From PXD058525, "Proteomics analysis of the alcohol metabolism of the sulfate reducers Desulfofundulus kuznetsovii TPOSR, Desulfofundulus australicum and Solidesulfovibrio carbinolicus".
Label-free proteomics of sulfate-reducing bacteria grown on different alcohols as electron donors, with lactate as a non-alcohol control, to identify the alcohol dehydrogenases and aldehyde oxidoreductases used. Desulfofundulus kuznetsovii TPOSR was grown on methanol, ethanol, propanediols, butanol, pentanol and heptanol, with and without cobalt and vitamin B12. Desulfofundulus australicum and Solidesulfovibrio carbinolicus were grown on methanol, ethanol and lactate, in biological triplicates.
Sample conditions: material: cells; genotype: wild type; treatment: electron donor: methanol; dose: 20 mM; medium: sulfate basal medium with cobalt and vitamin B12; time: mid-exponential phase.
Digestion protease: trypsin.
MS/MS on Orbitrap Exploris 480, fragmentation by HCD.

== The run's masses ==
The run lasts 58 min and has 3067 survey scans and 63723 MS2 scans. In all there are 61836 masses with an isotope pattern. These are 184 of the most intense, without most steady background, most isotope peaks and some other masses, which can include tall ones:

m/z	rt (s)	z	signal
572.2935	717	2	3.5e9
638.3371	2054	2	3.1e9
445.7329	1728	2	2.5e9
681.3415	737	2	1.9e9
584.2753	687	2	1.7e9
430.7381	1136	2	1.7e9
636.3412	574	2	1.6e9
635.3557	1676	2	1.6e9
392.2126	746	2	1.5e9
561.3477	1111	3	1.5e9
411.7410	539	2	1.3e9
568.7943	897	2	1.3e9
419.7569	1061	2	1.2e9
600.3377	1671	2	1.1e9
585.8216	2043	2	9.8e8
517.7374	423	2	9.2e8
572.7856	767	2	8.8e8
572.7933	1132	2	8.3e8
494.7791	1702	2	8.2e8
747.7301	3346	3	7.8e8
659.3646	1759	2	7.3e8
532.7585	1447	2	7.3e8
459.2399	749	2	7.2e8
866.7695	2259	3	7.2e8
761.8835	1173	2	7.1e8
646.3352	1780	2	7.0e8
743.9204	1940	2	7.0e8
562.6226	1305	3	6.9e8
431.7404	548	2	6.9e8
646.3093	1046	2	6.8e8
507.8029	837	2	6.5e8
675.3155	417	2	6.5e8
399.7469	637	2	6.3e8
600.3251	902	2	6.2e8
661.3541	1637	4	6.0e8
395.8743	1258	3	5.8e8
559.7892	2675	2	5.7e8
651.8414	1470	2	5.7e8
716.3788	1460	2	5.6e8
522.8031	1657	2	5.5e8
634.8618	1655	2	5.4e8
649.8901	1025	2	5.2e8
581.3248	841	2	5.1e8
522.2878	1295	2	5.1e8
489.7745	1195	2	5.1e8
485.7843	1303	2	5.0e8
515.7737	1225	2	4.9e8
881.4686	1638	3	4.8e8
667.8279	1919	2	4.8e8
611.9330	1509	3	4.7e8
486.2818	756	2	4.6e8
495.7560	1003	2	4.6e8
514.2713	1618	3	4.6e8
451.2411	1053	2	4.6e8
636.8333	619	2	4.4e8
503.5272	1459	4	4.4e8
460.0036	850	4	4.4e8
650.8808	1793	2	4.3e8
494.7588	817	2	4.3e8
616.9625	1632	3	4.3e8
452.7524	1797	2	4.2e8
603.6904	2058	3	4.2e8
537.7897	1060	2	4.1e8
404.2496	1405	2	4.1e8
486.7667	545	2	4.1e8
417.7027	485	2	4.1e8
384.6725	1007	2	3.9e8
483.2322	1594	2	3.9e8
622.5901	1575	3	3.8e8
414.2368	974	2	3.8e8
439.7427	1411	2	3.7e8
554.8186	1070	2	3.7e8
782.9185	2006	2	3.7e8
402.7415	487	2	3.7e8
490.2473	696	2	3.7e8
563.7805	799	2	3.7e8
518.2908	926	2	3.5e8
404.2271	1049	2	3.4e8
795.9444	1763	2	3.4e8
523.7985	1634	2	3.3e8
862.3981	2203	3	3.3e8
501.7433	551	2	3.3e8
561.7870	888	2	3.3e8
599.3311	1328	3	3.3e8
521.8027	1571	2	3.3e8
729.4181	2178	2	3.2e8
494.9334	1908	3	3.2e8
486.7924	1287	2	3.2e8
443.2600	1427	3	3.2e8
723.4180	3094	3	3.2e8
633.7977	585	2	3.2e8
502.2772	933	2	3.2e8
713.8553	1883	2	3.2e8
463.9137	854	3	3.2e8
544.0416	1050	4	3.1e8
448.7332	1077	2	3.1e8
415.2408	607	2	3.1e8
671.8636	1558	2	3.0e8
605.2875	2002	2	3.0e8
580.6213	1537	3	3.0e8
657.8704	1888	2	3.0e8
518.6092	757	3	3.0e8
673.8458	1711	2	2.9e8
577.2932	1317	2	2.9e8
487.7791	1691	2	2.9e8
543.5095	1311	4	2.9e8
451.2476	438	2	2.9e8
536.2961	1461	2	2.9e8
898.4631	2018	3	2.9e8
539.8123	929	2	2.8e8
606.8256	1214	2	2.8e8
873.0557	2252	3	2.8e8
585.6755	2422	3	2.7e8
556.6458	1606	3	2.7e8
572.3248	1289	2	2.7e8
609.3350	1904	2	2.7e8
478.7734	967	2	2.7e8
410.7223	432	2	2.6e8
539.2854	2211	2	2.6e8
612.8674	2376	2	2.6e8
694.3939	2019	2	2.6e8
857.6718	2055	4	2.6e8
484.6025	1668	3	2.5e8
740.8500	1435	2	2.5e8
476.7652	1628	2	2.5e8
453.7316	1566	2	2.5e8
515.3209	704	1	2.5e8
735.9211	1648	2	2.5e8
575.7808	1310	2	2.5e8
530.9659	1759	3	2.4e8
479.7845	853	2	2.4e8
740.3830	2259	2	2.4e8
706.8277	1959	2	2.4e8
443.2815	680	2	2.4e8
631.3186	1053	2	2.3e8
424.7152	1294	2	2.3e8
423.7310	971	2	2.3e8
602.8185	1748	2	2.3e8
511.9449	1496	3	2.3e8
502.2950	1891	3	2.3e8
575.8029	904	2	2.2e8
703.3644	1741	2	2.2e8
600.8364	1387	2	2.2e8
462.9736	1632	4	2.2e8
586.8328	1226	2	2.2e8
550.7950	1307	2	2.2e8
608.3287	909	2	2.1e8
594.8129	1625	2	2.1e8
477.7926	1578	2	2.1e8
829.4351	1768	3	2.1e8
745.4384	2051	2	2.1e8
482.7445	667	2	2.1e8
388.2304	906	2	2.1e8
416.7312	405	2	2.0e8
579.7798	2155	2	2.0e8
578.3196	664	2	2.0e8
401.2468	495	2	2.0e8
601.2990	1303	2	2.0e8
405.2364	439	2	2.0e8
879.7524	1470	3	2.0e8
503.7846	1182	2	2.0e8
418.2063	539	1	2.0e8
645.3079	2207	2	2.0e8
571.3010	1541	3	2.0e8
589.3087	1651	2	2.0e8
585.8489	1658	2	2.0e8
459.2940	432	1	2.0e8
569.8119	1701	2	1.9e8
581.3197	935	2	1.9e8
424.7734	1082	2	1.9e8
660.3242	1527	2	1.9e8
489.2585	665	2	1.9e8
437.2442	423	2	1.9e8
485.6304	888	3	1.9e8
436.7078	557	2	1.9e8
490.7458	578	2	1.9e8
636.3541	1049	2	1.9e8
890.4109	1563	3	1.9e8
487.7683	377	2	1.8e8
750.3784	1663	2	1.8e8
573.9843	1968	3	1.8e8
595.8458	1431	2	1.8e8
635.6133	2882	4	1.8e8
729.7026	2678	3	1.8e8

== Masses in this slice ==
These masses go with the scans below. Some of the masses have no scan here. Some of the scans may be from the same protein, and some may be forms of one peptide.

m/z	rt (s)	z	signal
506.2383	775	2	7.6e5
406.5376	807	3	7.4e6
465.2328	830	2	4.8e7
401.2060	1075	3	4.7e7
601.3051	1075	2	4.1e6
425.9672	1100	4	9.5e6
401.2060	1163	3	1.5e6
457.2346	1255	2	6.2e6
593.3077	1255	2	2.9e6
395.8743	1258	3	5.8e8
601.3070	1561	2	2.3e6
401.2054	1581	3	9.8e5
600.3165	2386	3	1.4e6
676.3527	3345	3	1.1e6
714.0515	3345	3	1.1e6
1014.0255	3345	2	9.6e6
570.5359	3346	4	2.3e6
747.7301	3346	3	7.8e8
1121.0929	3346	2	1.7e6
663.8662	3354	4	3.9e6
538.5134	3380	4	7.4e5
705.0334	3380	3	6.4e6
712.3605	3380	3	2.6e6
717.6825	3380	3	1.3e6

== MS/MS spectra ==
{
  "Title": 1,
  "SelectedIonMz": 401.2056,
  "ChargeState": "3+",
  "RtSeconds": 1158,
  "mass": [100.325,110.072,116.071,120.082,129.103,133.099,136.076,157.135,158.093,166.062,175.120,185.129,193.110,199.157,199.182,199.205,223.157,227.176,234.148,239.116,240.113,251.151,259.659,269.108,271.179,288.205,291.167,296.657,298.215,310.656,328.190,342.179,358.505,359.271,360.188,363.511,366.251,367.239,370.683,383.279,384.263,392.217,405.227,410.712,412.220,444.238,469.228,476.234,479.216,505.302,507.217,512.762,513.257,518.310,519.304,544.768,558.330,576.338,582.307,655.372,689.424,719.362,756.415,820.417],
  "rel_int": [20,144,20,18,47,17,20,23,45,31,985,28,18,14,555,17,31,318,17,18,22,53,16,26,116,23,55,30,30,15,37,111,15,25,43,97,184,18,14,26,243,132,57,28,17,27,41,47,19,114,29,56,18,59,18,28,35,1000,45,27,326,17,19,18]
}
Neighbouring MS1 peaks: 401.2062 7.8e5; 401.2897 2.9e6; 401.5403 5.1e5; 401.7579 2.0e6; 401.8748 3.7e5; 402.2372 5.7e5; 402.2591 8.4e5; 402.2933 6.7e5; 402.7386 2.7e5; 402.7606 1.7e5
What it could be:
1. LHMTHIM[Oxidation]FR (0.99)
Protein: Adenylyl-sulfate reductase subunit alpha (aprA, A0A4P6HRV0, Solidesulfovibrio carbinolicus)
Explained peaks: 110.072 [immonium H] | 120.082 [immonium F] | 158.093 [y1-NH3+] | 175.120 [y1+] | 223.157 [a2+] | 251.151 [b2+] | 310.656 [b5++] | 328.190 [y5-CH4SO++] | 360.188 [y5++] | 363.511 [y8+++] | 405.227 [y3-CH4SO+] | 410.712 [y6++] | 469.228 [y3+] | 476.234 [y7++] | 507.217 [int(HMTH)] | 512.762 [y8-CH4SO++] | 518.310 [y4-CH4SO+] | 544.768 [y8++] | 582.307 [y4+] | 655.372 [y5-CH4SO+] | 719.362 [y5+] | 756.415 [y6-CH4SO+] | 820.417 [y6+]
Probably mixed in: LLALTGSK (2+, m/z 401.76): 227.176 [b2+] | 234.148 [y2+] | 291.167 [y3+] | 298.215 [b3+] | 392.217 [y4+] | 505.302 [y5+] | 576.338 [y6+] | 689.424 [y7+]

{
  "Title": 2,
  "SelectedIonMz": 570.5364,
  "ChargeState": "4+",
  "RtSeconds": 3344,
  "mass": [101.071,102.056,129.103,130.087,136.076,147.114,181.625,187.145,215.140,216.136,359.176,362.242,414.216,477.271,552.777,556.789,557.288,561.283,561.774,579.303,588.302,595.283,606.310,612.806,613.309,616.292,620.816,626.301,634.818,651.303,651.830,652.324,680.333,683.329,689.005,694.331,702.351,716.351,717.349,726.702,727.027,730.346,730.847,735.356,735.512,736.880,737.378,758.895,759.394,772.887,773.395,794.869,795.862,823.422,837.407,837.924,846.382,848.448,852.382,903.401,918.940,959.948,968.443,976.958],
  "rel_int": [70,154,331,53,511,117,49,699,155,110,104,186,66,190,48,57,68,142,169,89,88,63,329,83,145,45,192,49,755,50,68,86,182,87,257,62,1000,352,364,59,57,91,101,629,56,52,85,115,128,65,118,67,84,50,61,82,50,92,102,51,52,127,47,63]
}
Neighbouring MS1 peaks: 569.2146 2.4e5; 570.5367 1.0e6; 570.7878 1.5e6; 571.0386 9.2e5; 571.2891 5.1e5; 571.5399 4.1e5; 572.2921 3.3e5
What it could be: no confident match

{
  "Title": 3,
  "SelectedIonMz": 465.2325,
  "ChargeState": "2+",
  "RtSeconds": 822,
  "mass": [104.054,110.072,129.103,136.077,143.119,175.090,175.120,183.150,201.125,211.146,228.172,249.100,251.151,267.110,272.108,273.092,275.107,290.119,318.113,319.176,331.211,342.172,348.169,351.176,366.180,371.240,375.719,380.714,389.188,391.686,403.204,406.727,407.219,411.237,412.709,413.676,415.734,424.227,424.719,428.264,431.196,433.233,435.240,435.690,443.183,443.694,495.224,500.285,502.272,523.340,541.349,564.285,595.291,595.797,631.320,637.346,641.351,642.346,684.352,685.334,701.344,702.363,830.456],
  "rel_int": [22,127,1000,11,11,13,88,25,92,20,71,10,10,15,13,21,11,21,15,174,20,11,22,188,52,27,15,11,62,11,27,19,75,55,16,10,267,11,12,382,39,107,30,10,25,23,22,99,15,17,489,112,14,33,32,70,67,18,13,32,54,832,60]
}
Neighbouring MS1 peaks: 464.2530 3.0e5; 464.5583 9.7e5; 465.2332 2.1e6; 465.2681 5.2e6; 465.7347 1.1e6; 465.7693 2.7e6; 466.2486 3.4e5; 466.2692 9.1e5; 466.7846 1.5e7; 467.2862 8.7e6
What it could be:
1. DLHELM[Oxidation]R (0.98)
Protein: Adenylyl-sulfate reductase subunit alpha (aprA, A0A4P6HRV0, Solidesulfovibrio carbinolicus)
Explained peaks: 104.054 [immonium M] | 110.072 [immonium H] | 175.120 [y1+] | 201.125 [a2+] | 319.176 [y5-CH4SO++] | 342.172 [y5-H2O++] | 348.169 [b3-H2O+] | 351.176 [y5++] | 366.180 [b3+] | 371.240 [y3-CH4SO+] | 433.233 [p-CH4SO++] | 435.240 [y3+] | 495.224 [b4+] | 500.285 [y4-CH4SO+] | 564.285 [y4+] | 637.346 [y5-CH4SO+] | 701.344 [y5+]

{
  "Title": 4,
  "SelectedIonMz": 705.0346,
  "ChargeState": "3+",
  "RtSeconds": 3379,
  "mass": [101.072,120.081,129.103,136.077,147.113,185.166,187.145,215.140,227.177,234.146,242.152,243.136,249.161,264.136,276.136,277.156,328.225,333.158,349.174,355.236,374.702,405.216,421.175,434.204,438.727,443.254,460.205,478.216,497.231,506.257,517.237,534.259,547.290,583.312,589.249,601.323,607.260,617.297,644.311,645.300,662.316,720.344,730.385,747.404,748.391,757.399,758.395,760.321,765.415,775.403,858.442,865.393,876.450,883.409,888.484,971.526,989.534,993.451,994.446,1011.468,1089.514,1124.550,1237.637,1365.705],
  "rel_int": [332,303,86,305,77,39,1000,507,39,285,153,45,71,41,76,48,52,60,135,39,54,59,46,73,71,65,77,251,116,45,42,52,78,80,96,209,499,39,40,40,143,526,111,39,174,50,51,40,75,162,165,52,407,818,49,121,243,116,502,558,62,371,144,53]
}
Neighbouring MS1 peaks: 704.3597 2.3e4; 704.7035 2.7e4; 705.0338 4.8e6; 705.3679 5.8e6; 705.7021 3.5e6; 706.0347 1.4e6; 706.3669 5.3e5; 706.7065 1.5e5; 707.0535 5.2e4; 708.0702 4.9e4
What it could be:
1. TLLDTGFQLLQYLEEDSK (0.99)
Protein: Adenylyl-sulfate reductase subunit alpha (aprA, A0A4P6HRV0, Solidesulfovibrio carbinolicus)
Explained peaks: 101.072 [immonium Q] | 120.081 [immonium F] | 129.103 [y1-H2O+] | 136.077 [immonium Y] | 147.113 [y1+] | 187.145 [a2+] | 215.140 [b2+] | 227.177 [int(LL)] | 234.146 [y2+] | 242.152 [int(QL)] | 243.136 [int(LE)] | 249.161 [int(YL-CO)] | 276.136 [int(FQ)] | 277.156 [int(YL)] | 328.225 [b3+] | 333.158 [int(GFQ)] | 349.174 [y3+] | 355.236 [int(QLL)] | 405.216 [int(LQY)] | 421.175 [int(DTGF)] | 434.204 [int(TGFQ)] | 443.254 [b4+] | 460.205 [y4-H2O+] | 478.216 [y4+] | 497.231 [y8-H2O++] | 534.259 [int(QYLE)] | 583.312 [b6-H2O+] | 589.249 [y5-H2O+] | 601.323 [b6+] | 607.260 [y5+] | 720.344 [y6+] | 730.385 [b7-H2O+] | 748.391 [b7+] | 858.442 [b8-H2O+] | 865.393 [y7-H2O+] | 876.450 [b8+] | 883.409 [y7+] | 971.526 [b9-H2O+] | 989.534 [b9+] | 993.451 [y8-H2O+] | 994.446 [y8-NH3+] | 1011.468 [y8+] | 1124.550 [y9+] | 1237.637 [y10+] | 1365.705 [y11+]

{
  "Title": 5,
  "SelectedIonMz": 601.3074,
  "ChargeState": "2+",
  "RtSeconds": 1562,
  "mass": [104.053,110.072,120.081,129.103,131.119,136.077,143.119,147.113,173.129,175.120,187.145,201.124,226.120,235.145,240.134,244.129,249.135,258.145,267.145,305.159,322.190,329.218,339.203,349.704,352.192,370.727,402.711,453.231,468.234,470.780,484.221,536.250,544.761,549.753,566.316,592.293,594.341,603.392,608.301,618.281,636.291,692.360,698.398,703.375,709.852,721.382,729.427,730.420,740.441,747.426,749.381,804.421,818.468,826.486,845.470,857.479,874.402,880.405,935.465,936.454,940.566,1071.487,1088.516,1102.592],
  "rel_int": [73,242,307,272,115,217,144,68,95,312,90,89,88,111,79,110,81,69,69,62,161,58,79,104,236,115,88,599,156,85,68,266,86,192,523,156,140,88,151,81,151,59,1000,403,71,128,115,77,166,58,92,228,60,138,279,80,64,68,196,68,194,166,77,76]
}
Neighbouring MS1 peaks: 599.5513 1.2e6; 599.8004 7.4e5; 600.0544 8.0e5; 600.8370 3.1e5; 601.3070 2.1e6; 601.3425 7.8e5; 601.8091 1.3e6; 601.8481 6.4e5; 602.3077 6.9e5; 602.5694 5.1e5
What it could be:
1. LH[Oxidation]MTHIMFR (0.98)
Protein: Adenylyl-sulfate reductase subunit alpha (aprA, A0A4P6HRV0, Solidesulfovibrio carbinolicus)
Explained peaks: 104.053 [immonium M] | 110.072 [immonium H] | 120.081 [immonium F] | 175.120 [y1+] | 249.135 [b2-H2O+] | 267.145 [b2+] | 305.159 [y2-NH3+] | 322.190 [y2+] | 352.192 [y5++] | 402.711 [y6++] | 453.231 [y3+] | 468.234 [y7++] | 536.250 [y8-NH3++] | 544.761 [y8++] | 566.316 [y4+] | 592.293 [p-H2O++] | 608.301 [a5+] | 618.281 [b5-H2O+] | 636.291 [b5+] | 703.375 [y5+] | 721.382 [a6+] | 749.381 [b6+] | 804.421 [y6+] | 935.465 [y7+] | 1071.487 [y8-NH3+] | 1088.516 [y8+]

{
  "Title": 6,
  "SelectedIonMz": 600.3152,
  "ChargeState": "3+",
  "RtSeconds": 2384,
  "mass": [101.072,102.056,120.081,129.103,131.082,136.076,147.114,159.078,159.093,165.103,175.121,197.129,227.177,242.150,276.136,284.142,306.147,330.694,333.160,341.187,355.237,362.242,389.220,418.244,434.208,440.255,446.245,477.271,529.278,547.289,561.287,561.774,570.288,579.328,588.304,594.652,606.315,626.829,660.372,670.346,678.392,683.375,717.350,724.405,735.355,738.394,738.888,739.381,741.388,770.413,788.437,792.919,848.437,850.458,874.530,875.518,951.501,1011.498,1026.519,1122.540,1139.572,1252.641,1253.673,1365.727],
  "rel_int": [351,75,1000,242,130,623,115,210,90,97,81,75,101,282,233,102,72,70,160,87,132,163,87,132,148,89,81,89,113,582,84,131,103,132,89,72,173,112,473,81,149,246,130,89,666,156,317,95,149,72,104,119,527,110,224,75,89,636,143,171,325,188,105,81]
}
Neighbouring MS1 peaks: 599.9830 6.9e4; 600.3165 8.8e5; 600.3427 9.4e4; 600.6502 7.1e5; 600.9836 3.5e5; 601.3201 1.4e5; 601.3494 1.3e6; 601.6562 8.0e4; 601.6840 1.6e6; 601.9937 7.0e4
What it could be:
1. TGFQLLQYLEEDSKK (0.99)
Protein: Adenylyl-sulfate reductase subunit alpha (aprA, A0A4P6HRV0, Solidesulfovibrio carbinolicus)
Explained peaks: 101.072 [immonium Q] | 102.056 [immonium E] | 120.081 [immonium F] | 129.103 [y1-H2O+] | 131.082 [a2+] | 136.076 [immonium Y] | 147.114 [y1+] | 159.078 [b2+] | 227.177 [int(LL)] | 242.150 [int(QL)] | 276.136 [int(FQ)] | 306.147 [b3+] | 333.160 [int(GFQ)] | 355.237 [int(QLL)] | 362.242 [y3+] | 389.220 [int(FQL)] | 434.208 [b4+] | 446.245 [int(GFQL)] | 477.271 [y4+] | 529.278 [b5-H2O+] | 547.289 [b5+] | 561.287 [y9-H2O++] | 561.774 [y9-NH3++] | 570.288 [y9++] | 588.304 [y5-H2O+] | 594.652 [p-NH3+++] | 606.315 [y5+] | 626.829 [y10++] | 660.372 [b6+] | 683.375 [y11++] | 717.350 [y6-H2O+] | 735.355 [y6+] | 738.394 [y12-H2O++] | 738.888 [y12-NH3++] | 770.413 [b7-H2O+] | 788.437 [b7+] | 848.437 [y7+] | 951.501 [b8+] | 1011.498 [y8+] | 1122.540 [y9-NH3+] | 1139.572 [y9+] | 1252.641 [y10+] | 1365.727 [y11+]

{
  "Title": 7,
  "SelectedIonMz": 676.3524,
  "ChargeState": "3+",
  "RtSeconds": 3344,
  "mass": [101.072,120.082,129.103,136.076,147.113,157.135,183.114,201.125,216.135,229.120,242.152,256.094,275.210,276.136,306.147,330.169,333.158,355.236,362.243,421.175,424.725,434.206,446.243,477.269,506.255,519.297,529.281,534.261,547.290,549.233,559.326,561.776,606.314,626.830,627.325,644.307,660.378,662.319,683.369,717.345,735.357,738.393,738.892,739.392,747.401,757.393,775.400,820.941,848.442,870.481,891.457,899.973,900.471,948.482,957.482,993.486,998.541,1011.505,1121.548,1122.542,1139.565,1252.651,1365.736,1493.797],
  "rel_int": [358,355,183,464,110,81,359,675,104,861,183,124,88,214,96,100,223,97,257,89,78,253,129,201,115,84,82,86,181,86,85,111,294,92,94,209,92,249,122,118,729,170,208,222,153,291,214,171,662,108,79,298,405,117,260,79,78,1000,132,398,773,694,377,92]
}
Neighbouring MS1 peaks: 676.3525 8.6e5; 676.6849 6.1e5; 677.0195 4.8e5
Relative to scan 6, the neutral mass is about 228.11 Da heavier. The peaks in common include scan 6's y6+, y7+, y8+, y9+, y10+, y10++, y11+ and y11++. Moved by the same mass: scan 6's b3+ to 534.261 (b5+ here), b4+ to 662.319 (b6+ here), b5+ to 775.400 (b7+ here).
What it could be:
1. LDTGFQLLQYLEEDSKK (0.99)
Protein: Adenylyl-sulfate reductase subunit alpha (aprA, A0A4P6HRV0, Solidesulfovibrio carbinolicus)
Explained peaks: 101.072 [immonium Q] | 120.082 [immonium F] | 129.103 [y1-H2O+] | 136.076 [immonium Y] | 147.113 [y1+] | 201.125 [a2+] | 216.135 [int(SK)] | 229.120 [b2+] | 242.152 [int(QL)] | 275.210 [y2+] | 276.136 [int(FQ)] | 306.147 [int(TGF)] | 330.169 [b3+] | 333.158 [int(GFQ)] | 355.236 [int(QLL)] | 362.243 [y3+] | 421.175 [int(DTGF)] | 424.725 [y7++] | 434.206 [int(TGFQ)] | 446.243 [int(GFQL)] | 477.269 [y4+] | 506.255 [y8++] | 534.261 [b5+] | 561.776 [y9-NH3++] | 606.314 [y5+] | 626.830 [y10++] | 644.307 [b6-H2O+] | 662.319 [b6+] | 683.369 [y11++] | 717.345 [y6-H2O+] | 735.357 [y6+] | 738.393 [y12-H2O++] | 738.892 [y12-NH3++] | 739.392 [y12-NH3++ isotope] | 747.401 [y12++] | 757.393 [b7-H2O+] | 775.400 [b7+] | 820.941 [y13++] | 848.442 [y7+] | 870.481 [b8-H2O+] | 891.457 [y15-NH3++] | 899.973 [y15++] | 900.471 [y15++ isotope] | 948.482 [y16-H2O++] | 957.482 [y16++] | 993.486 [y8-H2O+] | 998.541 [b9-H2O+] | 1011.505 [y8+] | 1121.548 [y9-H2O+] | 1122.542 [y9-NH3+] | 1139.565 [y9+] | 1252.651 [y10+] | 1365.736 [y11+] | 1493.797 [y12+]

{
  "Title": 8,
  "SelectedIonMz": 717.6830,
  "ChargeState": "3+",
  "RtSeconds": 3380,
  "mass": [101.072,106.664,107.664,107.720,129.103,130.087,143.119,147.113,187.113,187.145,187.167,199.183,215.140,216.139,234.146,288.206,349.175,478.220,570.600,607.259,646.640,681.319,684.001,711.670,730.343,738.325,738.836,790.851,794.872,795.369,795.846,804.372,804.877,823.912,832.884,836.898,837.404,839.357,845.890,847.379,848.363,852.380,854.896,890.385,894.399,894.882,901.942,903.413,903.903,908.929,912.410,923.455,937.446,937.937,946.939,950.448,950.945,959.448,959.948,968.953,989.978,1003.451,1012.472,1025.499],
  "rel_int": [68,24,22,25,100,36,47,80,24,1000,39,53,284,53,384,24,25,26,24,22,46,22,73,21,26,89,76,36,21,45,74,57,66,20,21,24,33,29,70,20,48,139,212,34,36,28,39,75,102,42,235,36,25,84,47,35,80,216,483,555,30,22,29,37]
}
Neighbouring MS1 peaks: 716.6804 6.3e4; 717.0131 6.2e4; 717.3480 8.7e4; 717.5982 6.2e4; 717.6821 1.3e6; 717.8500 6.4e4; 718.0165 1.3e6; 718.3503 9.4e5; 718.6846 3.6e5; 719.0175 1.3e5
Compared with scan 4, the neutral mass is about 37.95 Da heavier. Shared peaks include scan 4's b2+, y1+, y2+, y3+ and y4+.
What it could be:
1. TLLDTGFQLLQYLEEDSK with a calcium ion in place of two protons (+37.947 Da) (unlocalised) (0.90)
Protein: Adenylyl-sulfate reductase subunit alpha (aprA, A0A4P6HRV0, Solidesulfovibrio carbinolicus)
Explained peaks: 101.072 [immonium Q] | 129.103 [y1-H2O+] | 130.087 [y1-NH3+] | 147.113 [y1+] | 187.145 [a2+] | 215.140 [b2+] | 216.139 [y2-H2O+] | 234.146 [y2+] | 349.175 [y3+] | 478.220 [y4+] | 684.001 [y17+++] | 795.369 [y13-H2O++] | 804.372 [y13++] | 804.877 [y13++ isotope] | 845.890 [y14-H2O++] | 854.896 [y14++] | 903.413 [y15-H2O++] | 903.903 [y15-NH3++] | 912.410 [y15++] | 959.948 [y16-H2O++] | 968.953 [y16++] | 1025.499 [y17++]

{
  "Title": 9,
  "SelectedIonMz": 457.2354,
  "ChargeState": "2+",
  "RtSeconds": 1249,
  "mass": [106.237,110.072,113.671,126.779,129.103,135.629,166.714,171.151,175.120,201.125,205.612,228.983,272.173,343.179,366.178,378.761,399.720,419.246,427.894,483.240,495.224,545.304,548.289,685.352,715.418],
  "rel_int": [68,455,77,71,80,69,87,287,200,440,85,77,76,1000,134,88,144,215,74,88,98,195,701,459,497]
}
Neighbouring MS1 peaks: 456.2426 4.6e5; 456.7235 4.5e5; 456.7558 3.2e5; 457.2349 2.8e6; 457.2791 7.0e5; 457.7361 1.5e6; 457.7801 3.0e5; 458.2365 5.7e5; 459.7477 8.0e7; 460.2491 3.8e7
Compared with scan 3, the neutral mass is about 15.99 Da lighter. Shared peaks include that scan's b3+, b4+ and y1+. Moved by the same mass, divided by the ion's charge: that scan's y3+ to 419.246, y4+ to 548.289, y5+ to 685.352, y5++ to 343.179.
What it could be:
1. DLHELMR (0.99)
Protein: Adenylyl-sulfate reductase subunit alpha (aprA, A0A4P6HRV0, Solidesulfovibrio carbinolicus)
Explained peaks: 110.072 [immonium H] | 175.120 [y1+] | 201.125 [a2+] | 343.179 [y5++] | 366.178 [b3+] | 399.720 [y6++] | 419.246 [y3+] | 495.224 [b4+] | 548.289 [y4+] | 685.352 [y5+]

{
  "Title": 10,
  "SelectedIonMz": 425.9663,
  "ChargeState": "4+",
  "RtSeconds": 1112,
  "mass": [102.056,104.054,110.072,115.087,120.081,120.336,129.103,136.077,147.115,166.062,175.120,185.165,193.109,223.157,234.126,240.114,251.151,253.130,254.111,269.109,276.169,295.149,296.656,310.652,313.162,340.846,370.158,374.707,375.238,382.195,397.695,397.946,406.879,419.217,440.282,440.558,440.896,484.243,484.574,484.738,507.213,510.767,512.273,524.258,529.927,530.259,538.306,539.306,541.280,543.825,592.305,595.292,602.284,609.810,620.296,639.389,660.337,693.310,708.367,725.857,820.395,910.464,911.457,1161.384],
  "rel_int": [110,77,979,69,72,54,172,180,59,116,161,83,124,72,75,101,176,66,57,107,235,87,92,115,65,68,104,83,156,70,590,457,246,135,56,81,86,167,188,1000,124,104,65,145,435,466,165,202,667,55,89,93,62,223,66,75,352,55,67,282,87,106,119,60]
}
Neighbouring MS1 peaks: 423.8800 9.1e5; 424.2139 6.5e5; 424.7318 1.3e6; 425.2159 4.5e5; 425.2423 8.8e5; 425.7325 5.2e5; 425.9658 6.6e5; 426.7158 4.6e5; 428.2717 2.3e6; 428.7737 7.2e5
Against scan 1, the neutral mass is about 499.24 Da heavier. Recurring here: scan 1's b2+, b5++ and y1+. Shifted by that mass, divided by the ion's charge: scan 1's y5++ to 609.810 (y9++ here), y6++ to 660.337 (y10++ here), y7++ to 725.857 (y11++ here), y8+++ to 529.927 (y12+++ here).
What it could be:
1. LHMTHIMFREETR (0.99)
Protein: Adenylyl-sulfate reductase subunit alpha (aprA, A0A4P6HRV0, Solidesulfovibrio carbinolicus)
Explained peaks: 102.056 [immonium E] | 104.054 [immonium M] | 110.072 [immonium H] | 120.081 [immonium F] | 175.120 [y1+] | 223.157 [a2+] | 251.151 [b2+] | 269.109 [int(HM)] | 276.169 [y2+] | 310.652 [b5++] | 370.158 [int(HMT)] | 382.195 [b3+] | 397.695 [y12++++] | 397.946 [y12++++ isotope] | 406.879 [y9+++] | 419.217 [y6++] | 440.558 [y10+++] | 440.896 [y10+++ isotope] | 484.243 [y11+++] | 484.574 [y11+++ isotope] | 484.738 [y7++] | 507.213 [int(HMTH)] | 529.927 [y12+++] | 530.259 [y12+++ isotope] | 541.280 [y8++] | 592.305 [a5+] | 602.284 [b5-H2O+] | 609.810 [y9++] | 620.296 [b5+] | 660.337 [y10++] | 725.857 [y11++] | 820.395 [y6-NH3+]

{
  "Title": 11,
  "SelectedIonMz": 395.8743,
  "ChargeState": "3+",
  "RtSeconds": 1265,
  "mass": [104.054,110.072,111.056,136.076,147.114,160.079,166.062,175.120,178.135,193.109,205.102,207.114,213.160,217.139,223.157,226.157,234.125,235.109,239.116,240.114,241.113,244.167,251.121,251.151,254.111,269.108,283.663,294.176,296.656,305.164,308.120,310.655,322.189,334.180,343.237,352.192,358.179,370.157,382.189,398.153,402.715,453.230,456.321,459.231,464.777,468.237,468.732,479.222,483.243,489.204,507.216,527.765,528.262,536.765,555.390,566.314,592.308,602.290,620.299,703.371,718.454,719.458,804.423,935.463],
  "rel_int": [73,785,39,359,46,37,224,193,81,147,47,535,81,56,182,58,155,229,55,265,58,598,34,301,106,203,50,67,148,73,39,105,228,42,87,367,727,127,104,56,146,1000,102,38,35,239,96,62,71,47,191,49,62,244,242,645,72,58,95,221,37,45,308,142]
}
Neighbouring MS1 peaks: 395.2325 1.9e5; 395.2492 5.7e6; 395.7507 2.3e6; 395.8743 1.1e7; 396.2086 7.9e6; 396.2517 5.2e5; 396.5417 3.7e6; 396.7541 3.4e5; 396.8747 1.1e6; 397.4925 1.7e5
Compared with scan 1, the neutral mass is about 15.99 Da lighter. The peaks in common include scan 1's b2+, b5++ and y1+. Shifted by that mass, divided by the ion's charge: that scan's y3+ to 453.230, y4+ to 566.314, y5+ to 703.371, y5++ to 352.192, y6+ to 804.423.
What it could be:
1. LHMTHIMFR (0.99)
Protein: Adenylyl-sulfate reductase subunit alpha (aprA, A0A4P6HRV0, Solidesulfovibrio carbinolicus)
Explained peaks: 104.054 [immonium M] | 110.072 [immonium H] | 175.120 [y1+] | 223.157 [a2+] | 239.116 [int(TH)] | 241.113 [int(HM-CO)] | 251.151 [b2+] | 269.108 [int(HM)] | 283.663 [y4++] | 305.164 [y2-NH3+] | 310.655 [b5++] | 322.189 [y2+] | 352.192 [y5++] | 358.179 [y8+++] | 370.157 [int(HMT)] | 382.189 [b3+] | 402.715 [y6++] | 453.230 [y3+] | 459.231 [y7-H2O++] | 468.237 [y7++] | 483.243 [b4+] | 507.216 [int(HMTH)] | 527.765 [y8-H2O++] | 528.262 [y8-H2O++ isotope] | 536.765 [y8++] | 566.314 [y4+] | 592.308 [a5+] | 602.290 [b5-H2O+] | 620.299 [b5+] | 703.371 [y5+] | 804.423 [y6+] | 935.463 [y7+]
Probably mixed in: AYVLVPK (2+, m/z 395.25): 147.114 [y1+] | 235.109 [b2+] | 244.167 [y2+] | 334.180 [b3+] | 343.237 [y3+] | 456.321 [y4+] | 555.390 [y5+] | 718.454 [y6+]

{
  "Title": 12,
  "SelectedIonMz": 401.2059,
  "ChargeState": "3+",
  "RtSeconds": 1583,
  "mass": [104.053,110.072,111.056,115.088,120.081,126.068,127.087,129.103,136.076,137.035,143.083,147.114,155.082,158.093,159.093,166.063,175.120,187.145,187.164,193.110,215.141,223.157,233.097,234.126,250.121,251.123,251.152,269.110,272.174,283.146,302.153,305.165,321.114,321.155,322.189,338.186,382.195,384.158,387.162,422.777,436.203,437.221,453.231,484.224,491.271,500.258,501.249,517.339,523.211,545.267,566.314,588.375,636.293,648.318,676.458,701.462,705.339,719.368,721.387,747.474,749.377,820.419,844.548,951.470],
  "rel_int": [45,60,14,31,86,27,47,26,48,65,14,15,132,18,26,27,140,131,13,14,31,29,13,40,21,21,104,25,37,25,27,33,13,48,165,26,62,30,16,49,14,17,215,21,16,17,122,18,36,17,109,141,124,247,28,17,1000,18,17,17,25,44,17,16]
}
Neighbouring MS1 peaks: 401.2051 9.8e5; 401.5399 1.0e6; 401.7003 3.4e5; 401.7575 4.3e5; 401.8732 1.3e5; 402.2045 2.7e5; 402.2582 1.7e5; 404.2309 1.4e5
Same neutral mass as scan 5, in a different charge state and at about the same time. A modification may sit on another residue here, which would move the fragments between the two sites. Recurring here: scan 5's b5+, b6+, y1+, y2+, y3+ and y4+.
What it could be:
1. LHM[Oxidation]THIMFR (0.65)
2. LHMTH[Oxidation]IMFR (0.35)
Too few site-determining ions to place the modification firmly.
Protein: Adenylyl-sulfate reductase subunit alpha (aprA, A0A4P6HRV0, Solidesulfovibrio carbinolicus)
Explained peaks (top candidate): 104.053 [immonium M] | 110.072 [immonium H] | 120.081 [immonium F] | 158.093 [y1-NH3+] | 175.120 [y1+] | 223.157 [a2+] | 250.121 [b4++] | 251.152 [b2+] | 305.165 [y2-NH3+] | 322.189 [y2+] | 382.195 [int(HIM)] | 436.203 [y3-NH3+] | 453.231 [y3+] | 523.211 [int(HM[Oxidation]TH)] | 566.314 [y4+] | 636.293 [b5+] | 721.387 [a6+] | 749.377 [b6+] | 951.470 [y7+]

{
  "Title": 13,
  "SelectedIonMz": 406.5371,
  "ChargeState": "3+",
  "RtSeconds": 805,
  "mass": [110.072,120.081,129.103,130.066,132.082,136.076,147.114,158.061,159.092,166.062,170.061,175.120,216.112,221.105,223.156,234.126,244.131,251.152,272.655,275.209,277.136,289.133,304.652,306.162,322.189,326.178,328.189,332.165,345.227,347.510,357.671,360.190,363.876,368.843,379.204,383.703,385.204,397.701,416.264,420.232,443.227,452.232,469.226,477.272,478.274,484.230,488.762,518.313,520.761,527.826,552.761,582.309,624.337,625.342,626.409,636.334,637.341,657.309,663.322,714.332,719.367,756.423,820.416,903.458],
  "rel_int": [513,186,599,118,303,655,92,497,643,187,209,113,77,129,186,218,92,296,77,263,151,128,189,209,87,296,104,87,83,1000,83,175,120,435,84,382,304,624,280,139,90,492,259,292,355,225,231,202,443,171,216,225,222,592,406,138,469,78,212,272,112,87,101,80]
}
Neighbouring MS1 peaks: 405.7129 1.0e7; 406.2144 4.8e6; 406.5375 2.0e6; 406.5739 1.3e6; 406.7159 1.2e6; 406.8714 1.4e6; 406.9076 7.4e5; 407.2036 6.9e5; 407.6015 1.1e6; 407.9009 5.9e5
Against scan 5, this peptide measures about 15.99 Da heavier. Shared peaks include scan 5's y1+ and y2+. Moved by the same mass, divided by the ion's charge: that scan's y3+ to 469.226, y4+ to 582.309, y5+ to 719.367, y5++ to 360.190, y6+ to 820.416.
What it could be:
1. LHM[Oxidation]THIM[Oxidation]FR (0.99)
Protein: Adenylyl-sulfate reductase subunit alpha (aprA, A0A4P6HRV0, Solidesulfovibrio carbinolicus)
Explained peaks: 110.072 [immonium H] | 120.081 [immonium F] | 175.120 [y1+] | 223.156 [a2+] | 251.152 [b2+] | 322.189 [y2+] | 328.189 [y5-CH4SO++] | 360.190 [y5++] | 368.843 [y8+++] | 385.204 [p-CH4SO+++] | 452.232 [y7-CH4SO++] | 469.226 [y3+] | 484.230 [y7++] | 518.313 [y4-CH4SO+] | 520.761 [y8-CH4SO++] | 552.761 [y8++] | 582.309 [y4+] | 719.367 [y5+] | 756.423 [y6-CH4SO+] | 820.416 [y6+] | 903.458 [y7-CH4SO+]

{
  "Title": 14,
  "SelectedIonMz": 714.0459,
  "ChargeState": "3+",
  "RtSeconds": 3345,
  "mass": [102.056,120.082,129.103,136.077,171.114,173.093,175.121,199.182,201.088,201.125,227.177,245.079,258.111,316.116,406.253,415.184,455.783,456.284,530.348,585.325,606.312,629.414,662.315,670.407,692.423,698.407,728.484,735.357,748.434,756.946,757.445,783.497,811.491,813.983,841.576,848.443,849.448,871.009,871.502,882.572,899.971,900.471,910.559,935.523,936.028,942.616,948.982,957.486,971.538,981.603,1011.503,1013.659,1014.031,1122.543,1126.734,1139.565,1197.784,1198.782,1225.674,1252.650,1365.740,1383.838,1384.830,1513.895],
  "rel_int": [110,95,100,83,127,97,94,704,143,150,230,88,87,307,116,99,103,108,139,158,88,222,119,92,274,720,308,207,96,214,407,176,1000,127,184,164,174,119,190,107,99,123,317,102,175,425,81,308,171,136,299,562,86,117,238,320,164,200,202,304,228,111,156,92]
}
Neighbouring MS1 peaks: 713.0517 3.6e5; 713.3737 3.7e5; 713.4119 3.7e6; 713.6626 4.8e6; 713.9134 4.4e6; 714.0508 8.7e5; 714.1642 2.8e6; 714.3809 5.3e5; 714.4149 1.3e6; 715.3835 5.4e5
Relative to scan 7, this peptide measures about 113.08 Da heavier. The two peak together, so the shorter may have broken off the longer in the ion source. The peaks in common include that scan's y6+, y7+, y8+, y9+, y10+, y11+, y15++ and y16++.
What it could be:
1. LLDTGFQLLQYLEEDSKK (0.99)
Protein: Adenylyl-sulfate reductase subunit alpha (aprA, A0A4P6HRV0, Solidesulfovibrio carbinolicus)
Explained peaks: 102.056 [immonium E] | 120.082 [immonium F] | 129.103 [y1-H2O+] | 136.077 [immonium Y] | 199.182 [a2+] | 227.177 [b2+] | 606.312 [y5+] | 735.357 [y6+] | 848.443 [y7+] | 849.448 [y14++] | 899.971 [y15++] | 900.471 [y15++ isotope] | 957.486 [y16++] | 1011.503 [y8+] | 1014.031 [y17++] | 1122.543 [y9-NH3+] | 1139.565 [y9+] | 1252.650 [y10+] | 1365.740 [y11+]

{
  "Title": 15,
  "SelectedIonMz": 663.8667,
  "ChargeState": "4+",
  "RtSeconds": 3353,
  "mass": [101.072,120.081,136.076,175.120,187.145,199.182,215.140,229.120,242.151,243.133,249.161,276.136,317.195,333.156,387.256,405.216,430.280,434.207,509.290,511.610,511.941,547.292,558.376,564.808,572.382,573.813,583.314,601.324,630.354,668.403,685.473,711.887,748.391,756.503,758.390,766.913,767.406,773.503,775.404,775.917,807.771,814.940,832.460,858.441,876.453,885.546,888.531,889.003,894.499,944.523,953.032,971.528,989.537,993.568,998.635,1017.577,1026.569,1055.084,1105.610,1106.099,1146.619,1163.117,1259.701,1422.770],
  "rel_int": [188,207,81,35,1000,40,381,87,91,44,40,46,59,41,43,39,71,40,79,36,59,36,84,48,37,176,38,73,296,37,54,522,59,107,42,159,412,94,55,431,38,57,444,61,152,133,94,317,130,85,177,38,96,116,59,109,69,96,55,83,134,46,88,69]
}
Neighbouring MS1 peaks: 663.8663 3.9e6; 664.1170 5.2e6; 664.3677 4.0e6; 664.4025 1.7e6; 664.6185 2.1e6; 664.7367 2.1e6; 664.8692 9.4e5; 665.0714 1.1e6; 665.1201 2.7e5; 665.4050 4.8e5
Compared with scan 4, this peptide measures about 539.36 Da heavier. Recurring here: scan 4's b2+, b6+, b7+, b8+ and b9+. Shifted by that mass: that scan's y2+ to 773.503 (y7+ here), y3+ to 888.531 (y8+ here), y4+ to 1017.577 (y9+ here), y5+ to 1146.619 (y10+ here), y6+ to 1259.701 (y11+ here).
What it could be:
1. TLLDTGFQLLQYLEEDSKKLAAR (0.99)
Protein: Adenylyl-sulfate reductase subunit alpha (aprA, A0A4P6HRV0, Solidesulfovibrio carbinolicus)
Explained peaks: 101.072 [immonium Q] | 120.081 [immonium F] | 136.076 [immonium Y] | 175.120 [y1+] | 187.145 [a2+] | 215.140 [b2+] | 229.120 [int(LD)] | 242.151 [int(QL)] | 276.136 [int(FQ)] | 317.195 [y3+] | 333.156 [int(GFQ)] | 387.256 [y7++] | 405.216 [int(LQY)] | 430.280 [y4+] | 434.207 [int(TGFQ)] | 509.290 [y9++] | 558.376 [y5+] | 564.808 [y10-H2O++] | 573.813 [y10++] | 583.314 [b6-H2O+] | 601.324 [b6+] | 630.354 [y11++] | 711.887 [y12++] | 748.391 [b7+] | 766.913 [y13-H2O++] | 767.406 [y13-NH3++] | 773.503 [y7+] | 775.917 [y13++] | 832.460 [y14++] | 858.441 [b8-H2O+] | 876.453 [b8+] | 888.531 [y8+] | 889.003 [y15++] | 944.523 [y16-NH3++] | 953.032 [y16++] | 971.528 [b9-H2O+] | 989.537 [b9+] | 1017.577 [y9+] | 1026.569 [y17++] | 1055.084 [y18++] | 1105.610 [y19++] | 1146.619 [y10+] | 1163.117 [y20++] | 1259.701 [y11+] | 1422.770 [y12+]
Probably mixed in: TPVGLISPEVLEALNLVVK (3+, m/z 664.40): 572.382 [y5+] | 668.403 [b7+] | 756.503 [y7+] | 885.546 [y8+] | 894.499 [b9+] | 993.568 [b10+] | 998.635 [y9+]

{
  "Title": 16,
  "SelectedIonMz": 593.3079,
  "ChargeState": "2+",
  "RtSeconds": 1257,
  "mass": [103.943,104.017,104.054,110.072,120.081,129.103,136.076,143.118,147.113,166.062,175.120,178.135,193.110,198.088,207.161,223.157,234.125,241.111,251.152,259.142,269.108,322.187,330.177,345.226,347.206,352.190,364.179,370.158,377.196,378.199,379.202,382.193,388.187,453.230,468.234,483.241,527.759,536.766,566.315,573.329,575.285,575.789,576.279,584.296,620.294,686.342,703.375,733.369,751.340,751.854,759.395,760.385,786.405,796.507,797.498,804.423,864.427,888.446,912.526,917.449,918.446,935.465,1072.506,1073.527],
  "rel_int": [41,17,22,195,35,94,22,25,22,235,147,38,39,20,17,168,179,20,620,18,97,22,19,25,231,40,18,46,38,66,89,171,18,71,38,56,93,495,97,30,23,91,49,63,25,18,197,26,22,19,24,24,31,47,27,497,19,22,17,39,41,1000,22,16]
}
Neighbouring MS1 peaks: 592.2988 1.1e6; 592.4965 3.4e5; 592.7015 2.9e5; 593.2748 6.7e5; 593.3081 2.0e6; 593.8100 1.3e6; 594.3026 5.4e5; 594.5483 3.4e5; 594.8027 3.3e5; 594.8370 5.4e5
The same neutral mass as scan 11, at another charge and at about the same time. Shared peaks include that scan's y3+, y4+, y5+, y5++, y6+, y7+, y7++ and y8++.
What it could be:
1. LHMTHIMFR (0.99)
Protein: Adenylyl-sulfate reductase subunit alpha (aprA, A0A4P6HRV0, Solidesulfovibrio carbinolicus)
Explained peaks: 104.054 [immonium M] | 110.072 [immonium H] | 120.081 [immonium F] | 175.120 [y1+] | 223.157 [a2+] | 241.111 [int(HM-CO)] | 251.152 [b2+] | 269.108 [int(HM)] | 322.187 [y2+] | 352.190 [y5++] | 364.179 [b3-H2O+] | 370.158 [int(HMT)] | 382.193 [b3+] | 453.230 [y3+] | 468.234 [y7++] | 483.241 [b4+] | 527.759 [y8-H2O++] | 536.766 [y8++] | 566.315 [y4+] | 584.296 [p-H2O++] | 686.342 [y5-NH3+] | 703.375 [y5+] | 786.405 [y6-H2O+] | 804.423 [y6+] | 864.427 [b7+] | 917.449 [y7-H2O+] | 918.446 [y7-NH3+] | 935.465 [y7+]

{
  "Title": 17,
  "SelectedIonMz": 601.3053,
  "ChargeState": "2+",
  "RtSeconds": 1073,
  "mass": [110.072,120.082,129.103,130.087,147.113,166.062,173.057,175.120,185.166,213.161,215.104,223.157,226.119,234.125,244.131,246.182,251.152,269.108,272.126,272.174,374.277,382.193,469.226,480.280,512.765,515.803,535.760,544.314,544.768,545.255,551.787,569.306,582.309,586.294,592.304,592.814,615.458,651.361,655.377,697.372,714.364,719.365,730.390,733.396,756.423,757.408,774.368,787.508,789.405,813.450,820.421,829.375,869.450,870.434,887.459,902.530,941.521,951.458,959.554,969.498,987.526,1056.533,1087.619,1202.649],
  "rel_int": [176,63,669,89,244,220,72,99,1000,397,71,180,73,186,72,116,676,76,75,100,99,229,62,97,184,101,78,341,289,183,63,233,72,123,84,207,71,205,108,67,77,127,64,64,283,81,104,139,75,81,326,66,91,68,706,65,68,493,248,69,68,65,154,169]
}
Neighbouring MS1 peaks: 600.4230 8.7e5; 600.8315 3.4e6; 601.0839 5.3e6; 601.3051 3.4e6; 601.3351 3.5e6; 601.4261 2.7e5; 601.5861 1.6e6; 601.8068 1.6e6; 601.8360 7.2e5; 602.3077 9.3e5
The same neutral mass as scan 1, in a different charge state. The peaks in common include that scan's b2+, y1+, y3+, y4+, y5+, y6+ and y8++.
What it could be:
1. LHMTHIM[Oxidation]FR (0.99)
Protein: Adenylyl-sulfate reductase subunit alpha (aprA, A0A4P6HRV0, Solidesulfovibrio carbinolicus)
Explained peaks: 110.072 [immonium H] | 120.082 [immonium F] | 175.120 [y1+] | 223.157 [a2+] | 251.152 [b2+] | 382.193 [b3+] | 469.226 [y3+] | 512.765 [y8-CH4SO++] | 535.760 [y8-H2O++] | 544.768 [y8++] | 545.255 [int(HIM[Oxidation]F)] | 569.306 [p-CH4SO++] | 582.309 [y4+] | 592.304 [p-H2O++] | 719.365 [y5+] | 756.423 [y6-CH4SO+] | 820.421 [y6+] | 887.459 [y7-CH4SO+] | 951.458 [y7+]

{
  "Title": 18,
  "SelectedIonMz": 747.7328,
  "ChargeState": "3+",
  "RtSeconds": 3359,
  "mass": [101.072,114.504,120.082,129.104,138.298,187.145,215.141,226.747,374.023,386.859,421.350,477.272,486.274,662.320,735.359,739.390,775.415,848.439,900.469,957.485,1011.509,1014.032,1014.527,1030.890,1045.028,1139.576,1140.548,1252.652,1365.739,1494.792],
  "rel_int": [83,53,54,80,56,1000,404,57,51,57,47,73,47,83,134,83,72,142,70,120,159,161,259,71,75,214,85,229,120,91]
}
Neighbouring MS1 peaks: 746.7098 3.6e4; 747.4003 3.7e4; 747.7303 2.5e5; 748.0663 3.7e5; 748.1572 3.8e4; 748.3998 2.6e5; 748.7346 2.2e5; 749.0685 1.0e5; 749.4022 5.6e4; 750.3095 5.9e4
Against scan 14, the neutral mass is about 101.06 Da heavier. The two peak together, so the shorter may have broken off the longer in the ion source. Shared peaks include scan 14's y6+, y7+, y8+, y9+, y10+, y11+, y16++ and y17++.
What it could be:
1. TLLDTGFQLLQYLEEDSKK (0.99)
Protein: Adenylyl-sulfate reductase subunit alpha (aprA, A0A4P6HRV0, Solidesulfovibrio carbinolicus)
Explained peaks: 101.072 [immonium Q] | 120.082 [immonium F] | 129.104 [y1-H2O+] | 187.145 [a2+] | 215.141 [b2+] | 477.272 [y4+] | 735.359 [y6+] | 848.439 [y7+] | 957.485 [y16++] | 1011.509 [y8+] | 1014.032 [y17++] | 1014.527 [y17++ isotope] | 1139.576 [y9+] | 1252.652 [y10+] | 1365.739 [y11+]

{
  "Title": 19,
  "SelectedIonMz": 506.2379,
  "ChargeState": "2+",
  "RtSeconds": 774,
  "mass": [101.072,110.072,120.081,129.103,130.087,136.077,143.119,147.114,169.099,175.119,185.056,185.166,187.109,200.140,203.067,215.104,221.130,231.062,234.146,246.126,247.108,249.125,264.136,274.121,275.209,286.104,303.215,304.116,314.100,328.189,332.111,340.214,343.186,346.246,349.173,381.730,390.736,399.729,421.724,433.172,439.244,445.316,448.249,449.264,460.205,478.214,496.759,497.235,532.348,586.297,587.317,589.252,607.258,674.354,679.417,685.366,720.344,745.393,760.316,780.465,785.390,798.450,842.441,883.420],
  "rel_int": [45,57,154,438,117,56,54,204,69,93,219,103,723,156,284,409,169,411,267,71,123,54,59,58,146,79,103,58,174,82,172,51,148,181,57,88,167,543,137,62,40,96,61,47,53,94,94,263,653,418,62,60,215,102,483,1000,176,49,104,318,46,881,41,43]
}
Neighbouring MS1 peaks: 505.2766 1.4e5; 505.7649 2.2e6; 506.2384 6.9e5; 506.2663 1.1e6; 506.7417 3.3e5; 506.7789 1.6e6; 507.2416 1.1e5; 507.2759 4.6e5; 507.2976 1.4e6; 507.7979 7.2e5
Compared with scan 4, the neutral mass is about 1101.62 Da lighter. Recurring here: scan 4's y1+, y2+, y3+, y4+, y5+ and y6+.
What it could be:
1. QYLEEDSK (0.99)
Protein: Adenylyl-sulfate reductase subunit alpha (aprA, A0A4P6HRV0, Solidesulfovibrio carbinolicus)
Explained peaks: 101.072 [a1+] | 129.103 [y1-H2O+] | 130.087 [y1-NH3+] | 136.077 [immonium Y] | 147.114 [y1+] | 234.146 [y2+] | 264.136 [a2+] | 274.121 [b2-H2O+] | 349.173 [y3+] | 460.205 [y4-H2O+] | 478.214 [y4+] | 497.235 [p-H2O++] | 589.252 [y5-H2O+] | 607.258 [y5+] | 720.344 [y6+] | 760.316 [b6-H2O+]

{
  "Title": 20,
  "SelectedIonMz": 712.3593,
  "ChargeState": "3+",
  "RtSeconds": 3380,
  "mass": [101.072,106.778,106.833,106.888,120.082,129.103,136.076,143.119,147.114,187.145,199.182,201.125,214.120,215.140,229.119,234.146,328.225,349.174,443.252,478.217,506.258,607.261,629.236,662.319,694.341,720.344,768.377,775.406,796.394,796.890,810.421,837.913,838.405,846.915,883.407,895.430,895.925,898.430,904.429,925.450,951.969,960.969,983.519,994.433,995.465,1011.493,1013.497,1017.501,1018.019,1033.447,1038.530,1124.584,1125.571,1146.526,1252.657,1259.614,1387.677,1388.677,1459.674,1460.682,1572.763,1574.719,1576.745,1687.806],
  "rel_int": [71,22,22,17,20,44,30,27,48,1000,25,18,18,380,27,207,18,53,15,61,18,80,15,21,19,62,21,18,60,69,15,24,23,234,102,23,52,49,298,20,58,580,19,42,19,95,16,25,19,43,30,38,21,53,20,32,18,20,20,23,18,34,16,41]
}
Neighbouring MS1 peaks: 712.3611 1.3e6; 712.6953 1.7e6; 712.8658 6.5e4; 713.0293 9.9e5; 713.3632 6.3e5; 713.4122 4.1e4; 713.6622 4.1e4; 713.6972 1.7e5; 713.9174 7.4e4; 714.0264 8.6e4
What it could be: unidentified

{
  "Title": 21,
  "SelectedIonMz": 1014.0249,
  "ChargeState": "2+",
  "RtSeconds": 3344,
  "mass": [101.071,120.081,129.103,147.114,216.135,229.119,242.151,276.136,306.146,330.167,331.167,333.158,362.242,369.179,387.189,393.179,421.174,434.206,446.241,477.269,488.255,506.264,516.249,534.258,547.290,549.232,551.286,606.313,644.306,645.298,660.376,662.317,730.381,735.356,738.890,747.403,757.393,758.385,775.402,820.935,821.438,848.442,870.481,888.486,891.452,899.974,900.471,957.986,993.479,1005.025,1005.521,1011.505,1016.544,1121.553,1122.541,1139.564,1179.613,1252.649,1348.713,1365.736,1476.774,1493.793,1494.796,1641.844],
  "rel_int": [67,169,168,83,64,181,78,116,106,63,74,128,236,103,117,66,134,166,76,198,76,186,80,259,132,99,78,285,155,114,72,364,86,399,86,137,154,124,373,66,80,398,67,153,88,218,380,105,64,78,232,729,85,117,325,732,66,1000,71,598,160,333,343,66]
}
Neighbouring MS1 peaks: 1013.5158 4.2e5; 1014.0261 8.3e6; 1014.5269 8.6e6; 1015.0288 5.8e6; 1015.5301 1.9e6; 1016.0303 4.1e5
The same neutral mass as scan 7, at another charge and at about the same time. Recurring here: scan 7's y8+, y9+, y10+, y11+, y12+, y12++, y13++ and y15++.
What it could be:
1. LDTGFQLLQYLEEDSKK (0.99)
Protein: Adenylyl-sulfate reductase subunit alpha (aprA, A0A4P6HRV0, Solidesulfovibrio carbinolicus)
Explained peaks: 101.071 [immonium Q] | 120.081 [immonium F] | 129.103 [y1-H2O+] | 147.114 [y1+] | 216.135 [int(SK)] | 229.119 [b2+] | 242.151 [int(QL)] | 276.136 [int(FQ)] | 306.146 [int(TGF)] | 330.167 [b3+] | 333.158 [int(GFQ)] | 362.242 [y3+] | 369.179 [b4-H2O+] | 387.189 [b4+] | 421.174 [int(DTGF)] | 434.206 [int(TGFQ)] | 446.241 [int(GFQL)] | 477.269 [y4+] | 506.264 [a5+] | 516.249 [b5-H2O+] | 534.258 [b5+] | 606.313 [y5+] | 644.306 [b6-H2O+] | 662.317 [b6+] | 735.356 [y6+] | 738.890 [y12-NH3++] | 747.403 [y12++] | 757.393 [b7-H2O+] | 775.402 [b7+] | 820.935 [y13++] | 821.438 [y13++ isotope] | 848.442 [y7+] | 870.481 [b8-H2O+] | 888.486 [b8+] | 891.452 [y15-NH3++] | 899.974 [y15++] | 900.471 [y15++ isotope] | 1005.025 [p-H2O++] | 1005.521 [p-NH3++] | 1011.505 [y8+] | 1016.544 [b9+] | 1121.553 [y9-H2O+] | 1122.541 [y9-NH3+] | 1139.564 [y9+] | 1179.613 [b10+] | 1252.649 [y10+] | 1348.713 [y11-NH3+] | 1365.736 [y11+] | 1476.774 [y12-NH3+] | 1493.793 [y12+] | 1494.796 [y12+ isotope]

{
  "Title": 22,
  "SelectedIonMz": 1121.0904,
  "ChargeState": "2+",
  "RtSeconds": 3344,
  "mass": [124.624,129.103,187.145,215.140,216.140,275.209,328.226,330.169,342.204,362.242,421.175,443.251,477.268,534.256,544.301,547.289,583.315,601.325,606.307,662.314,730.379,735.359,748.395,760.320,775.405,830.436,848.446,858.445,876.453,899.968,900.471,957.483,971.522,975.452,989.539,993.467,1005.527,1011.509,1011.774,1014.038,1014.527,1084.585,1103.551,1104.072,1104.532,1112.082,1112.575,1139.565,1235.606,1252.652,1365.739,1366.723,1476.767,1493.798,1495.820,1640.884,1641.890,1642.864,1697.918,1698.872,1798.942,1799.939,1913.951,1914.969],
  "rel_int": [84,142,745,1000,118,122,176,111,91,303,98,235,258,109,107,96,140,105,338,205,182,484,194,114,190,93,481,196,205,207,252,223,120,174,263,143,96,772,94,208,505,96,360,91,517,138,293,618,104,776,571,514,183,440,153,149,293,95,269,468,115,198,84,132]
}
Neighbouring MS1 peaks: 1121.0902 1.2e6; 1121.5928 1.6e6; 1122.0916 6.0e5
The same neutral mass as scan 18, in a different charge state and at about the same time. Recurring here: that scan's y6+, y7+, y8+, y9+, y10+, y11+, y16++ and y17++.
What it could be:
1. TLLDTGFQLLQYLEEDSKK (0.99)
Protein: Adenylyl-sulfate reductase subunit alpha (aprA, A0A4P6HRV0, Solidesulfovibrio carbinolicus)
Explained peaks: 129.103 [y1-H2O+] | 187.145 [a2+] | 215.140 [b2+] | 275.209 [y2+] | 328.226 [b3+] | 330.169 [int(LDT)] | 342.204 [int(LLD)] | 362.242 [y3+] | 421.175 [int(DTGF)] | 443.251 [b4+] | 477.268 [y4+] | 544.301 [b5+] | 583.315 [b6-H2O+] | 601.325 [b6+] | 606.307 [y5+] | 730.379 [b7-H2O+] | 735.359 [y6+] | 748.395 [b7+] | 830.436 [y7-H2O+] | 848.446 [y7+] | 858.445 [b8-H2O+] | 876.453 [b8+] | 899.968 [y15++] | 900.471 [y15++ isotope] | 957.483 [y16++] | 971.522 [b9-H2O+] | 989.539 [b9+] | 1005.527 [y17-NH3++] | 1011.509 [y8+] | 1014.038 [y17++] | 1112.082 [p-H2O++] | 1112.575 [p-NH3++] | 1139.565 [y9+] | 1235.606 [y10-NH3+] | 1252.652 [y10+] | 1365.739 [y11+] | 1476.767 [y12-NH3+] | 1493.798 [y12+] | 1640.884 [y13+] | 1641.890 [y13+ isotope] | 1798.942 [y15+] | 1799.939 [y15+ isotope] | 1913.951 [y16+] | 1914.969 [y16+ isotope]

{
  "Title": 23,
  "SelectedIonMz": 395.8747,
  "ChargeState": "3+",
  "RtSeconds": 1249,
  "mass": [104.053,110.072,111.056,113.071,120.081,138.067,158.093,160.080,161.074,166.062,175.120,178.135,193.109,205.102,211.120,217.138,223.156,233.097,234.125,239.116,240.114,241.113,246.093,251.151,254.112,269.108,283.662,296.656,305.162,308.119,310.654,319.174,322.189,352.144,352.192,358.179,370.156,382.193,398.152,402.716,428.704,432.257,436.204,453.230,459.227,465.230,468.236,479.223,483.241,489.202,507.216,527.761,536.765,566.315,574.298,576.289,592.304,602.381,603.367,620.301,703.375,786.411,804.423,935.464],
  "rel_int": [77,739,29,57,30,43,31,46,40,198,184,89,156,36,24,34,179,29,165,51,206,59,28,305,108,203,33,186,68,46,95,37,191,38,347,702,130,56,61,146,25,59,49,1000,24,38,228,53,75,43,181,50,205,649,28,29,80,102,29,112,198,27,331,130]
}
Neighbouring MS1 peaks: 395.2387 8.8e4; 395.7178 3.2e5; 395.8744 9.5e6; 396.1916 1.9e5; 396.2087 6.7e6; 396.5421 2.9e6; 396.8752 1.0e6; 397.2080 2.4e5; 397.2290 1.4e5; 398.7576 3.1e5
Same neutral mass as scan 16, at another charge and at about the same time. Recurring here: scan 16's y3+, y4+, y5+, y5++, y6+, y7+, y7++ and y8++.
What it could be:
1. LHMTHIMFR (0.99)
Protein: Adenylyl-sulfate reductase subunit alpha (aprA, A0A4P6HRV0, Solidesulfovibrio carbinolicus)
Explained peaks: 104.053 [immonium M] | 110.072 [immonium H] | 120.081 [immonium F] | 158.093 [y1-NH3+] | 175.120 [y1+] | 205.102 [int(MT-CO)] | 211.120 [int(TH-CO)] | 223.156 [a2+] | 233.097 [int(MT)] | 239.116 [int(TH)] | 241.113 [int(HM-CO)] | 251.151 [b2+] | 269.108 [int(HM)] | 283.662 [y4++] | 305.162 [y2-NH3+] | 310.654 [b5++] | 322.189 [y2+] | 352.144 [int(HMT-H2O)] | 352.192 [y5++] | 358.179 [y8+++] | 370.156 [int(HMT)] | 382.193 [b3+] | 402.716 [y6++] | 436.204 [y3-NH3+] | 453.230 [y3+] | 459.227 [y7-H2O++] | 465.230 [b4-H2O+] | 468.236 [y7++] | 483.241 [b4+] | 507.216 [int(HMTH)] | 527.761 [y8-H2O++] | 536.765 [y8++] | 566.315 [y4+] | 592.304 [a5+] | 620.301 [b5+] | 703.375 [y5+] | 786.411 [y6-H2O+] | 804.423 [y6+] | 935.464 [y7+]

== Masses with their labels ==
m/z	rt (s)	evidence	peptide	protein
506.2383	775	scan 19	QYLEEDSK	aprA
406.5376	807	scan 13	LHM[Oxidation]THIM[Oxidation]FR	aprA
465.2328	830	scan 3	DLHELM[Oxidation]R	aprA
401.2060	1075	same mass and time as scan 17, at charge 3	LHMTHIM[Oxidation]FR	aprA
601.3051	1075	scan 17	LHMTHIM[Oxidation]FR	aprA
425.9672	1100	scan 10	LHMTHIMFREETR	aprA
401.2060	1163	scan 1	LHMTHIM[Oxidation]FR	aprA
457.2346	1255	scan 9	DLHELMR	aprA
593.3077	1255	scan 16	LHMTHIMFR	aprA
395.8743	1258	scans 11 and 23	LHMTHIMFR	aprA
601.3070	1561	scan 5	LH[Oxidation]MTHIMFR	aprA
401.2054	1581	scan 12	LHM[Oxidation]THIMFR (site uncertain)	aprA
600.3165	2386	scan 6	TGFQLLQYLEEDSKK	aprA
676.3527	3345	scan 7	LDTGFQLLQYLEEDSKK	aprA
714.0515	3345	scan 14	LLDTGFQLLQYLEEDSKK	aprA
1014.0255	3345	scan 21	LDTGFQLLQYLEEDSKK	aprA
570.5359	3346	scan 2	unlabelled	-
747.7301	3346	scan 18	TLLDTGFQLLQYLEEDSKK	aprA
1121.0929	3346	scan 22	TLLDTGFQLLQYLEEDSKK	aprA
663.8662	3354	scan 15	TLLDTGFQLLQYLEEDSKKLAAR	aprA
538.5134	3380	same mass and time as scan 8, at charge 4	TLLDTGFQLLQYLEEDSK and a calcium ion in place of two protons (+37.947 Da), position not fixed by the fragments	aprA
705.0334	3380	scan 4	TLLDTGFQLLQYLEEDSK	aprA
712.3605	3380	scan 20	unlabelled	-
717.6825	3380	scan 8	TLLDTGFQLLQYLEEDSK with a calcium ion in place of two protons (+37.947 Da); the site is not settled	aprA

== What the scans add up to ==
- Scans 1, 3, 4, 5, 6, 7, 8, 9, 10, 11, 12, 13, 14, 15, 16, 17, 18, 19, 21, 22 and 23: 10 peptides of Adenylyl-sulfate reductase subunit alpha (aprA, A0A4P6HRV0, Solidesulfovibrio carbinolicus). These scans cover residues 564-593 and 606-618 of its 666 residues.